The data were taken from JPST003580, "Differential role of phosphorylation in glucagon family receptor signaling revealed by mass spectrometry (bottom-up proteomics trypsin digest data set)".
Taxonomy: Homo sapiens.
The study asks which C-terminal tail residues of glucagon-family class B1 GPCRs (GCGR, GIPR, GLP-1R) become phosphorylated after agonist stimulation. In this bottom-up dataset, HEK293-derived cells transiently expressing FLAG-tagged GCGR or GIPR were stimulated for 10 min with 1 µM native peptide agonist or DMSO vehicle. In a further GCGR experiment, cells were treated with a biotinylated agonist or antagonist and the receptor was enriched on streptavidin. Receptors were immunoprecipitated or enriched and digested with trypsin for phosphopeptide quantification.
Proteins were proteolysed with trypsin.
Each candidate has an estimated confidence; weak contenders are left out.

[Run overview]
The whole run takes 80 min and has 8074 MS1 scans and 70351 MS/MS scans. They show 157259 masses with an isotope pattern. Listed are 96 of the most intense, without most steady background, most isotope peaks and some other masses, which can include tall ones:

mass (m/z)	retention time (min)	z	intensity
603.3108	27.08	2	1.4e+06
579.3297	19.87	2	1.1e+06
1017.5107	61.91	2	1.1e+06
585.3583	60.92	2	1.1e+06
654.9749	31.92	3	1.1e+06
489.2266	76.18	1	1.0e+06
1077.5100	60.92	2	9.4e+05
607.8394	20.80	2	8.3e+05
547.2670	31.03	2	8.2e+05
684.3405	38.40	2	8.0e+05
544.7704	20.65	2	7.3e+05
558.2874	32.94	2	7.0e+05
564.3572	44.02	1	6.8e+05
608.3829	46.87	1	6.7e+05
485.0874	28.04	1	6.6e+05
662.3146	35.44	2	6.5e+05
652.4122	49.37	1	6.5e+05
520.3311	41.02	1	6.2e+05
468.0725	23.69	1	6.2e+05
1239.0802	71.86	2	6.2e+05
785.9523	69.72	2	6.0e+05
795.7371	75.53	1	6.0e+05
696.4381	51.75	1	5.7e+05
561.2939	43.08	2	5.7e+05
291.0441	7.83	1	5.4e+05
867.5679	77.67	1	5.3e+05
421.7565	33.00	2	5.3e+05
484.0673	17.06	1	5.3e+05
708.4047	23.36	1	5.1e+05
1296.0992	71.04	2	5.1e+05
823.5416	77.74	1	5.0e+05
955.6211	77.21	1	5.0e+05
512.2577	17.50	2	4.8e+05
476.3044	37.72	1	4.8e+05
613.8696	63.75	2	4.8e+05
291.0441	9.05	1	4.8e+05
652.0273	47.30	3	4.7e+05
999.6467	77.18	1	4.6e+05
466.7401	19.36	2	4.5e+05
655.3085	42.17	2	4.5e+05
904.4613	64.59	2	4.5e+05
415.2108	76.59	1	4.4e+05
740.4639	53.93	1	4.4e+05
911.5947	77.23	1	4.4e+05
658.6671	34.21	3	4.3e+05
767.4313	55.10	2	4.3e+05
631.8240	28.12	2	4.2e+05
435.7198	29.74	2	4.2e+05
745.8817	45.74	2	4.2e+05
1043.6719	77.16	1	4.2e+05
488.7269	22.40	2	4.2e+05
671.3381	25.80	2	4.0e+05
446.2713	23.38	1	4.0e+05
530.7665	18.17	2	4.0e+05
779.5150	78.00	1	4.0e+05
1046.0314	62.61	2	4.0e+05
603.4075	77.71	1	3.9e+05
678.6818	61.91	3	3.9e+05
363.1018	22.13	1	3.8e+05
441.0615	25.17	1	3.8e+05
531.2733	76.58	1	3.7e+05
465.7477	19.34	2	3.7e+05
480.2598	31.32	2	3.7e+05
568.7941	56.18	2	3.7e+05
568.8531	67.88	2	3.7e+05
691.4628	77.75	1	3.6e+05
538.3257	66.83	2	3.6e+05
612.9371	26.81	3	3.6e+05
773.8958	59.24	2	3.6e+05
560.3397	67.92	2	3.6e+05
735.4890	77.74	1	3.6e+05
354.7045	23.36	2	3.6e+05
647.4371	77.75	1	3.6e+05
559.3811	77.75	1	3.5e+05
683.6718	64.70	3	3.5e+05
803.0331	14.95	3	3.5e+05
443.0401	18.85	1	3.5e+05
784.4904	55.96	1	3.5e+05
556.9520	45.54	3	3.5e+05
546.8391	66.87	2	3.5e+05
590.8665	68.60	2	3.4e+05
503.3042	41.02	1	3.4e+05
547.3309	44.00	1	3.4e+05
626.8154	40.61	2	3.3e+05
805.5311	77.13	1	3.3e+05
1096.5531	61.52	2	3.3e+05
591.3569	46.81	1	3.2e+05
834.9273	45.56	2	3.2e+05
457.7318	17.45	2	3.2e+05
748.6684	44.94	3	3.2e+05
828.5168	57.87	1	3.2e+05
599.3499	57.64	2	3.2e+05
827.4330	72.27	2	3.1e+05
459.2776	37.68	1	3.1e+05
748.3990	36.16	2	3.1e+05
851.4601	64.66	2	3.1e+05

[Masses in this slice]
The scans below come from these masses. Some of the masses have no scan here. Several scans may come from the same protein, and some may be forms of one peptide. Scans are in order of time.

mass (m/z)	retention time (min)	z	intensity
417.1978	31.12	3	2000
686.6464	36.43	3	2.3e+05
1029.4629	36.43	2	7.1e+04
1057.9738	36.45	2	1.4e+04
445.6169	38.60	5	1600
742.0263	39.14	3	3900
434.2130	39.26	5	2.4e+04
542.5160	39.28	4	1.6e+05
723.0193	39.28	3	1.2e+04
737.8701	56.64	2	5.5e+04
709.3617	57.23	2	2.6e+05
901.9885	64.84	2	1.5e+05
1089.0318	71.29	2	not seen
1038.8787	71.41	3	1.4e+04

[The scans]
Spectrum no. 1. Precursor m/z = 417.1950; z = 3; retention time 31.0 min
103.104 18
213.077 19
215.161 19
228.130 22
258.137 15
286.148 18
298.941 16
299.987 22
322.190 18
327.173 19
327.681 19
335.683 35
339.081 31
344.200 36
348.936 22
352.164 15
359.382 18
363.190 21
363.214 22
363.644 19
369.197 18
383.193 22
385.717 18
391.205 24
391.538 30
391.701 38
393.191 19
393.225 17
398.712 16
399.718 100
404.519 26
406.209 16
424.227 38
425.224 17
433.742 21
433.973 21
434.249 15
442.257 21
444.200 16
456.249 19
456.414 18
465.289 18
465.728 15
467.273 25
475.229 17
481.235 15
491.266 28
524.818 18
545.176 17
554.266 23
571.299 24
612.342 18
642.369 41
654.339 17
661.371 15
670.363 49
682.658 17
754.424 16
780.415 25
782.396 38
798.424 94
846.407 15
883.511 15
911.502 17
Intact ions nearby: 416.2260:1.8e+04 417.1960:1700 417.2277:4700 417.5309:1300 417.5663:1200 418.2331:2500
Putative peptide: KGTHFVQLC[+57.0215]C[+57.0215]
Certainty: 85%
Competing matches: none
Source protein: Methylcrotonoyl-CoA carboxylase beta chain, mitochondrial (MCCC2, Q9HCC0)
Assignments:
- b7++, 399.718
- b7, 798.424
- b6, 670.363
- a6, 642.369
- b4, 424.227
- b6++, 335.683
- y2, 339.081
- b7-H2O, 780.415
- b7-NH3++, 391.205
- b5, 571.299
- b5-NH3, 554.266
- b8++, 456.249
- b6-NH3++, 327.173
- b5++, 286.148
- b8, 911.502
- a8, 883.511

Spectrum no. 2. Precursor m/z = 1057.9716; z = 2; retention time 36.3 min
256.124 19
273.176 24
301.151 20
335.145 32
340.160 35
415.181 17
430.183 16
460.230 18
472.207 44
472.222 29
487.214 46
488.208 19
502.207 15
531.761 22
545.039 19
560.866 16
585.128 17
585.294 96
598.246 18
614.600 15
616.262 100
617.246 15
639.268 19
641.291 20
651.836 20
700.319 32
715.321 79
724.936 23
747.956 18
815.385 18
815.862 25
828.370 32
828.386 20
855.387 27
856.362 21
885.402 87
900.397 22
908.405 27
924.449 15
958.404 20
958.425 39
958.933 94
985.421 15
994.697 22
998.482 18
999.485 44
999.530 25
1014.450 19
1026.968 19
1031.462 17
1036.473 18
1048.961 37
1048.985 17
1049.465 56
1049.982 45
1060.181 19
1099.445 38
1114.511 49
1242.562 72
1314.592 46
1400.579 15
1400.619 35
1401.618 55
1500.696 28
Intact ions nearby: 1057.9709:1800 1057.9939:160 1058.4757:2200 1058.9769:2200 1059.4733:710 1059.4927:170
Putative peptide: [+57.0215]-AATGEEVSAEDLGGADLHC[+57.0215]R
Certainty: 75%
Competing matches: none
Source protein: Methylcrotonoyl-CoA carboxylase beta chain, mitochondrial (MCCC2, Q9HCC0), if the peptide is right
Assignments:
- b6, 616.262
- y4, 585.294
- y8, 885.402
- b7, 715.321
- y11, 1242.562
- p-NH3++, 1049.465
- y13 isotope, 1401.618
- b5, 487.214
- y3, 472.207
- y18++, 958.425
- b11-H2O, 1099.445
- p-H2O++, 1048.961
- y13, 1400.619
- b4-H2O, 340.160
- y2, 335.145
- y5, 700.319
- b9-H2O, 855.387
- b3, 301.151
- y7, 828.386
- b6-H2O, 598.246
- y9, 998.482
- GEEV internal, 415.181
- y19-NH3++, 985.421

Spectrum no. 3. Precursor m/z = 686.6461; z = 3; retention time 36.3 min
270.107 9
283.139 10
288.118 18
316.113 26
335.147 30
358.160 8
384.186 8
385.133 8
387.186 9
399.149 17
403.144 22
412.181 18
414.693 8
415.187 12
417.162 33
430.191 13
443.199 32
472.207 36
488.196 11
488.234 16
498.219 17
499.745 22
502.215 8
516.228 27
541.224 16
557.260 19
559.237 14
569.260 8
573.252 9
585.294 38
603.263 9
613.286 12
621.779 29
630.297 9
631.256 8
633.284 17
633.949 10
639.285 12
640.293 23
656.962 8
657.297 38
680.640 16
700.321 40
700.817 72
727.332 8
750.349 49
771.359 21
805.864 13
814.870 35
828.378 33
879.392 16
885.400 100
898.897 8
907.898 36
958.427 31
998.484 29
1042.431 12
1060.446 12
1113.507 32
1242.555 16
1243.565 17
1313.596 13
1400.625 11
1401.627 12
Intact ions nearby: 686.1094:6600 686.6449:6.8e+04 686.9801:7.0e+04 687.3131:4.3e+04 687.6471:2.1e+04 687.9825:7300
Putative peptide: AATGEEVSAEDLGGADLHC[+57.0215]R
Certainty: 99%
Competing matches: none
Source protein: Methylcrotonoyl-CoA carboxylase beta chain, mitochondrial (MCCC2, Q9HCC0)
Assignments:
- y8, 885.400
- y13++, 700.817
- y14++, 750.349
- y5, 700.321
- y4, 585.294
- y12++, 657.297
- y17++, 907.898
- y3, 472.207
- y15++, 814.870
- y7, 828.378
- TGEE internal, 417.162
- y10, 1113.507
- y8++, 443.199
- y18++, 958.427
- y2, 335.147
- y11++, 621.779
- y9, 998.484
- GEE internal, 316.113
- b7-H2O, 640.293
- y9++, 499.745
- SAED internal, 403.144
- y6, 771.359
- y10++, 557.260
- b5-H2O, 412.181
- TGE internal, 288.118
- y11 isotope, 1243.565
- y11, 1242.555
- y16++, 879.392
- b6-H2O, 541.224
- p-H2O+++, 680.640
- b6, 559.237
- b5, 430.191
- y15-H2O++, 805.864
- y12, 1313.596
- y18+++, 639.285
- b11, 1060.446
- y13 isotope, 1401.627
- b11-H2O, 1042.431
- y13, 1400.625
- b4-H2O, 283.139
- EVSA internal, 387.186
- TGE-H2O internal, 270.107
- b8-H2O, 727.332
- y17-H2O++, 898.897
- EEV internal, 358.160
- y7++, 414.693

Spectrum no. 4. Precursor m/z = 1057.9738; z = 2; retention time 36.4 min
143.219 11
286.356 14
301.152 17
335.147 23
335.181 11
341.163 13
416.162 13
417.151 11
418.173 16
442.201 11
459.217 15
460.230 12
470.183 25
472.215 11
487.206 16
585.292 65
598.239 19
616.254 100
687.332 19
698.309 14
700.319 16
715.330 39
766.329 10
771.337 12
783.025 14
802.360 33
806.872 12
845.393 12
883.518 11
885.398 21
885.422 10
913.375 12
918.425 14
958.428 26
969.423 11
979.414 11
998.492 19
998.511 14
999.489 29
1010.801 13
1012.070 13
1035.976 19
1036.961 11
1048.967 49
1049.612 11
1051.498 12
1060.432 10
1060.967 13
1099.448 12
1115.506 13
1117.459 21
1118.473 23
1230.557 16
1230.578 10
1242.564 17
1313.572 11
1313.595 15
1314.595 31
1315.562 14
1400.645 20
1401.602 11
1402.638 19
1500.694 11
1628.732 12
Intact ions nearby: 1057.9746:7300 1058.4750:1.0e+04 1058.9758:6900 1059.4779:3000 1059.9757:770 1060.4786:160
Relative to scan 3, the neutral mass is about 57.02 Da heavier. Shared peaks include scan 3's y4, y5, y8, y9, y11, y12, y13 and y18++. Shifted by that mass: that scan's b5 to 487.206, b6 to 616.254, b11 to 1117.459.
Putative peptide: [+57.0215]-AATGEEVSAEDLGGADLHC[+57.0215]R
Certainty: 75%
Competing matches: none
Source protein: Methylcrotonoyl-CoA carboxylase beta chain, mitochondrial (MCCC2, Q9HCC0), if the peptide is right
Assignments:
- b6, 616.254
- y4, 585.292
- p-H2O++, 1048.967
- b7, 715.330
- b8, 802.360
- y18++, 958.428
- y2, 335.147
- b11, 1117.459
- y8, 885.398
- y13, 1400.645
- a7, 687.332
- y9, 998.492
- b6-H2O, 598.239
- y11, 1242.564
- b3, 301.152
- b12, 1230.557
- b5, 487.206
- y5, 700.319
- y12, 1313.595
- y15, 1628.732
- b11-H2O, 1099.448
- y3, 472.215

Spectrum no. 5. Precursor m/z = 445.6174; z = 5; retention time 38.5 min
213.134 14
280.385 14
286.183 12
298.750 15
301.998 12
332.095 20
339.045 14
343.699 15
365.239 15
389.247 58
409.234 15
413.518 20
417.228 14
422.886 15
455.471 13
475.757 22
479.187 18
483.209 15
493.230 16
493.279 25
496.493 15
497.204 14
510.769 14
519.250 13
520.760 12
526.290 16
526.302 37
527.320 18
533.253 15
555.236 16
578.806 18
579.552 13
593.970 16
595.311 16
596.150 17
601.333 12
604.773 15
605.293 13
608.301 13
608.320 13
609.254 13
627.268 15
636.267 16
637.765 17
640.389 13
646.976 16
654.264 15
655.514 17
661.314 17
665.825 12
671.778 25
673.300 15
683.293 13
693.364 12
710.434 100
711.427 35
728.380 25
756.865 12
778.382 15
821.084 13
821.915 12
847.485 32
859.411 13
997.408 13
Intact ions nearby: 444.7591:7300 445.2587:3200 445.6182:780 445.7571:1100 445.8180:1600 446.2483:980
Putative peptide: SGVSDHWALDDH[+57.0215]HALHLTR
Certainty: 25%
Competing matches: none
Source protein: Methylcrotonoyl-CoA carboxylase beta chain, mitochondrial (MCCC2, Q9HCC0), if the peptide is right
Assignments:
- y6, 710.434
- y3, 389.247
- y4, 526.302
- y7, 847.485
- y12++, 728.380
- y9++, 578.806

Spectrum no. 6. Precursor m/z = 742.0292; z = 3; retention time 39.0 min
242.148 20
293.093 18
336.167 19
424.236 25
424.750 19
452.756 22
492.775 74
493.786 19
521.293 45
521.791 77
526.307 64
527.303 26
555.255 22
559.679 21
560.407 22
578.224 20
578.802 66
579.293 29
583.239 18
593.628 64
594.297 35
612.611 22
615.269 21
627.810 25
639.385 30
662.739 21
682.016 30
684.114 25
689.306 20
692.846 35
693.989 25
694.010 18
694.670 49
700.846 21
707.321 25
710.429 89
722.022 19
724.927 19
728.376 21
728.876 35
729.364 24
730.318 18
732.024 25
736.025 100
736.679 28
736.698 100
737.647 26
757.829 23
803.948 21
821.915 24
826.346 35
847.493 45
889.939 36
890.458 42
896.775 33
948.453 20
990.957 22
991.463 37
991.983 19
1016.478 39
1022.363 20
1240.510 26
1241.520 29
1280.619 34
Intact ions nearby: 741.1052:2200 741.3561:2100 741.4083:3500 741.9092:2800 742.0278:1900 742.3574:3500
Putative peptide: SGVSDHWALDD[+57.0215]HHALHLTR
Certainty: 45%
Competing matches: SGVSDHWALDDH[+57.0215]HALHLTR, 15%; SGVSDHWALDDHH[+57.0215]ALHLTR, 5%; SGVSDHWALD[+57.0215]DHHALHLTR, 5%
Source protein: Methylcrotonoyl-CoA carboxylase beta chain, mitochondrial (MCCC2, Q9HCC0), if the peptide is right
Assignments (top candidate):
- p-H2O+++, 736.025
- y6, 710.429
- y8++, 492.775
- y9++, 578.802
- y4, 526.307
- y7, 847.493
- b18-H2O++, 1016.478
- y16++ isotope, 991.463
- y14++, 889.939
- y11++, 692.846
- y12++ isotope, 728.876
- y5, 639.385
- b11 isotope, 1241.520
- b11, 1240.510
- y10-NH3++, 627.810
- b13++, 757.829
- y16++, 990.957
- y12++, 728.376
- b12++, 689.306
- b6, 583.239

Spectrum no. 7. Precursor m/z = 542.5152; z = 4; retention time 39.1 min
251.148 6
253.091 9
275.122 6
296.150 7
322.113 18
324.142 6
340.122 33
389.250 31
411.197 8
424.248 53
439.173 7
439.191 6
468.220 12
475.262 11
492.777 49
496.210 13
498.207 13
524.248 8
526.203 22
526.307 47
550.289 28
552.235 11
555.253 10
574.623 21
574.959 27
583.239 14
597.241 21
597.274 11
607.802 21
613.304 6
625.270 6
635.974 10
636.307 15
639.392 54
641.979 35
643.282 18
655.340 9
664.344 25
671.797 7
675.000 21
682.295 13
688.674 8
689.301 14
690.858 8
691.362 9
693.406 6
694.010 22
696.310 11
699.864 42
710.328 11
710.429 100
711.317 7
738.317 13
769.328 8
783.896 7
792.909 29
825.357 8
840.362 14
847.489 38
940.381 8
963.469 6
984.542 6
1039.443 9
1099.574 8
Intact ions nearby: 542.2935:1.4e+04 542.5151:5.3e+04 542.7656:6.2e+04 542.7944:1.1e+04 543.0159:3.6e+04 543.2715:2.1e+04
Putative peptide: SGVSDHWALDDHHALHLTR
Certainty: 99%
Competing matches: none
Source protein: Methylcrotonoyl-CoA carboxylase beta chain, mitochondrial (MCCC2, Q9HCC0)
Assignments:
- y6, 710.429
- y5, 639.392
- y7++, 424.248
- y8++, 492.777
- y4, 526.307
- y12++, 699.864
- y7, 847.489
- y16+++, 641.979
- SDH internal, 340.122
- y3, 389.250
- y13++, 792.909
- y9++, 550.289
- y14+++ isotope, 574.959
- y11++, 664.344
- SDHW internal, 526.203
- y18+++, 694.010
- y14+++, 574.623
- y10++, 607.802
- y17+++, 675.000
- SDH-H2O internal, 322.113
- b6, 583.239
- b8, 840.362
- b9-H2O++, 468.220
- a6, 555.253
- DH internal, 253.091
- y11-H2O++, 655.340
- y12-H2O++ isotope, 691.362
- y12-H2O++, 690.858
- b7, 769.328
- y9, 1099.574
- y13-H2O++, 783.896
- HW-CO internal, 296.150
- DHW internal, 439.173
- VSDH internal, 439.191
- y6-NH3, 693.406
- y8, 984.542
- HW internal, 324.142
- HH internal, 275.122
- LH internal, 251.148

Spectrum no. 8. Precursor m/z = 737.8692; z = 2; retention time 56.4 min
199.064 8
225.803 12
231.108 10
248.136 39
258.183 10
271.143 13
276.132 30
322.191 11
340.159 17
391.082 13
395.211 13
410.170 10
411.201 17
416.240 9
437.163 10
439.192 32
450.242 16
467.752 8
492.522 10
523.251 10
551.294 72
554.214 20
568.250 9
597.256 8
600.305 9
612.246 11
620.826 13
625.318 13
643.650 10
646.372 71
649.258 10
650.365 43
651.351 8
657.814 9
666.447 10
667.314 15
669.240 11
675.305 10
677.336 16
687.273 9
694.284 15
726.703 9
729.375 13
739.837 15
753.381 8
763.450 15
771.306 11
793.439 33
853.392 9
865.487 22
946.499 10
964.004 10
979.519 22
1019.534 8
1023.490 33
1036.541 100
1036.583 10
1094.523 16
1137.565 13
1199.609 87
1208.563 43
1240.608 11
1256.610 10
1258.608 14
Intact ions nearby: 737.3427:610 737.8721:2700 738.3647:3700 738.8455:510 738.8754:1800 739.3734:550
Putative peptide: unidentified

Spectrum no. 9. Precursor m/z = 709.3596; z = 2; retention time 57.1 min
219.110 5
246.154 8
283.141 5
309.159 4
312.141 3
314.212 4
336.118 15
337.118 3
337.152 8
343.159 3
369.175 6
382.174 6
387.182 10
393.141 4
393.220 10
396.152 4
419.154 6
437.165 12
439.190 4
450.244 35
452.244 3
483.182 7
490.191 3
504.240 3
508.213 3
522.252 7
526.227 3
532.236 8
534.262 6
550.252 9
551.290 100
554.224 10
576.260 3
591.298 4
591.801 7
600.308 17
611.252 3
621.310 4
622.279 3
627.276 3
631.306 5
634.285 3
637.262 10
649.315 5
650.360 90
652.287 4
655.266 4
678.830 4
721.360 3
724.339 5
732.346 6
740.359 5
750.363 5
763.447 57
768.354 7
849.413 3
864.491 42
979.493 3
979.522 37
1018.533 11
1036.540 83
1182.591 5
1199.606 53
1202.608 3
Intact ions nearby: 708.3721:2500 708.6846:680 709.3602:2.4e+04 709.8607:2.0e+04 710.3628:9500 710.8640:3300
Putative peptide: AFYGDTLVTGFAR
Certainty: 99%
Competing matches: none
Source protein: Methylcrotonoyl-CoA carboxylase beta chain, mitochondrial (MCCC2, Q9HCC0)
Assignments:
- y5, 551.290
- y6, 650.360
- y10, 1036.540
- y7, 763.447
- y11, 1199.606
- y8, 864.491
- y9, 979.522
- y4, 450.244
- y11++, 600.308
- YGD internal, 336.118
- YGDT internal, 437.165
- y10-H2O, 1018.533
- y3, 393.220
- b5, 554.224
- b6-H2O, 637.262
- y2, 246.154
- b7, 768.354
- y11-NH3++, 591.801
- b3, 382.174
- y5-NH3, 534.262
- y11-NH3, 1182.591
- b2, 219.110
- a7, 740.359
- b6, 655.266
- b4, 439.190
- y11-H2O++, 591.298
- b8-H2O, 849.413
- a5, 526.227
- a6, 627.276

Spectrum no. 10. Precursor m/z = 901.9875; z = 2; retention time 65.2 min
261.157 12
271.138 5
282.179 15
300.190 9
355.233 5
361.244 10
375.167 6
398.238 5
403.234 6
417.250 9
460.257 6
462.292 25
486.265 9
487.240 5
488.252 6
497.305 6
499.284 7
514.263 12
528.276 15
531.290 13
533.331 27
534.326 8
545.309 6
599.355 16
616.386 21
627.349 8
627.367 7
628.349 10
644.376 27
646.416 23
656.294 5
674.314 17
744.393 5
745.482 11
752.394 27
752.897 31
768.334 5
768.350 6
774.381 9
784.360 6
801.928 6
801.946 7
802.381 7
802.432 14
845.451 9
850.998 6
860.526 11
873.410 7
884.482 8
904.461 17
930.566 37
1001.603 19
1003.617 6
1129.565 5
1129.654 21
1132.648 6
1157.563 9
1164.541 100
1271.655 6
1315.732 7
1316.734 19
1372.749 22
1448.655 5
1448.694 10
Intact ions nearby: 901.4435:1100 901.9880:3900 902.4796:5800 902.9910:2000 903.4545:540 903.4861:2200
Putative peptide: ISVMGGEQAANVLATITK
Certainty: 99%
Competing matches: none
Source protein: Methylcrotonoyl-CoA carboxylase beta chain, mitochondrial (MCCC2, Q9HCC0)
Assignments:
- y9, 930.566
- y15++ isotope, 752.897
- y5, 533.331
- y15++, 752.394
- y4, 462.292
- y6, 646.416
- y14, 1372.749
- y11, 1129.654
- y10, 1001.603
- b7, 674.314
- b3-H2O, 282.179
- y7, 745.482
- y3, 361.244
- a8, 774.381
- b3, 300.190
- y17++, 845.451
- b12, 1157.563
- b9, 873.410
- y13, 1315.732
- b8, 802.381
- b8-H2O, 784.360
- y16++, 801.928
- b5, 488.252
- a5, 460.257
- a12, 1129.565
- ANVL internal, 398.238
- QAA internal, 271.138

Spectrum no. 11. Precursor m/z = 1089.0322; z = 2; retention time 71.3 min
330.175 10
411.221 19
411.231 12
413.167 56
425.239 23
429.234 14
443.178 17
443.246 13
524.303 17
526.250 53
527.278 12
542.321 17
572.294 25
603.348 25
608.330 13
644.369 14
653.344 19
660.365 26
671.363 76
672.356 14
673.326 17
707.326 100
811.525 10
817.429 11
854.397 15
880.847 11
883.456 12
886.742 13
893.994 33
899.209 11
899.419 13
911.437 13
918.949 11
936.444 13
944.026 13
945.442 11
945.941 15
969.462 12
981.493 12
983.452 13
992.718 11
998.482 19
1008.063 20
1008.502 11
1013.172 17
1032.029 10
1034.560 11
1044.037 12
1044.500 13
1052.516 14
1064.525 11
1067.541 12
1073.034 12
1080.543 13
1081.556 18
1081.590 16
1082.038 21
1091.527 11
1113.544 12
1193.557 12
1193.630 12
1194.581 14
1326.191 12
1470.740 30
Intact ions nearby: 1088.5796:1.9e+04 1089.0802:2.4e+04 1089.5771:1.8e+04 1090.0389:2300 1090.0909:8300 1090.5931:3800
Putative peptide: LDVTIEPSEEPLFPADELY
Certainty: 90%
Competing matches: none
Source protein: Methylcrotonoyl-CoA carboxylase beta chain, mitochondrial (MCCC2, Q9HCC0)
Assignments:
- y6, 707.326
- b6, 671.363
- PADE internal, 413.167
- PADEL internal, 526.250
- b13, 1470.740
- b4-H2O, 411.221
- b6-H2O, 653.344
- EPSE internal, 443.178
- b5, 542.321
- b5-H2O, 524.303
- y7, 854.397
- b4, 429.234
- b10, 1113.544
- y10, 1193.557
- y9, 1064.525

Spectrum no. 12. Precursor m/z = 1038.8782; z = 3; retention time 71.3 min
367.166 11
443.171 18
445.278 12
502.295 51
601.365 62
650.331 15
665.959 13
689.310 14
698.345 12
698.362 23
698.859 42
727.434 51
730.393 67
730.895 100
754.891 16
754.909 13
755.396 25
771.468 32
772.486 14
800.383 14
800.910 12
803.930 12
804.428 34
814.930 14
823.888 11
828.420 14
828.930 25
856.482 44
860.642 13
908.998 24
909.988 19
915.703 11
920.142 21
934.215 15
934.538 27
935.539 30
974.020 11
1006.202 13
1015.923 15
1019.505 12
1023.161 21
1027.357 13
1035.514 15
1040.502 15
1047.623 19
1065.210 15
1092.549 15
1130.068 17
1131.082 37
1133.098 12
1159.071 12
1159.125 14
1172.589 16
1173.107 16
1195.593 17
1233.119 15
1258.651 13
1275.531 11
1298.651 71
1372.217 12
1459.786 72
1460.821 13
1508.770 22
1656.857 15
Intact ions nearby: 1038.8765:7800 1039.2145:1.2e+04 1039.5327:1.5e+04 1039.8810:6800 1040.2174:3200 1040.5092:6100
Putative peptide: not identified

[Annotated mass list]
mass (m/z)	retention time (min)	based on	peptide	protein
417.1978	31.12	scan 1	KGTHFVQLC[+57.0215]C[+57.0215]	MCCC2
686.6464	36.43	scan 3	AATGEEVSAEDLGGADLHC[+57.0215]R	MCCC2
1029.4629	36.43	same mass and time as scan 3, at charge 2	AATGEEVSAEDLGGADLHC[+57.0215]R	MCCC2
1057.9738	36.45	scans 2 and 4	[+57.0215]-AATGEEVSAEDLGGADLHC[+57.0215]R (uncertain)	MCCC2, if the peptide is right
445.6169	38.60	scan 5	SGVSDHWALDDH[+57.0215]HALHLTR (only a guess)	MCCC2, if the peptide is right
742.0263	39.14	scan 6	SGVSDHWALDD[+57.0215]HHALHLTR (only a guess)	MCCC2, if the peptide is right
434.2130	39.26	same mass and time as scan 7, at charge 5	SGVSDHWALDDHHALHLTR	MCCC2
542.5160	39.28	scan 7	SGVSDHWALDDHHALHLTR	MCCC2
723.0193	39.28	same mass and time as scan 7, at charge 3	SGVSDHWALDDHHALHLTR	MCCC2
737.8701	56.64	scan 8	unlabelled	-
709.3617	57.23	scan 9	AFYGDTLVTGFAR	MCCC2
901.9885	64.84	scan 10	ISVMGGEQAANVLATITK	MCCC2
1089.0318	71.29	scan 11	LDVTIEPSEEPLFPADELY	MCCC2
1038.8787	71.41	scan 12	unlabelled	-

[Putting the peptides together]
- Scans 1, 3, 7, 9, 10 and 11: 6 peptides of Methylcrotonoyl-CoA carboxylase beta chain, mitochondrial (MCCC2, Q9HCC0). These scans cover residues 249-268, 270-288, 300-318, 349-361, 383-392 and 470-487 of its 563 residues. Scans 2, 4, 5 and 6 may belong here too.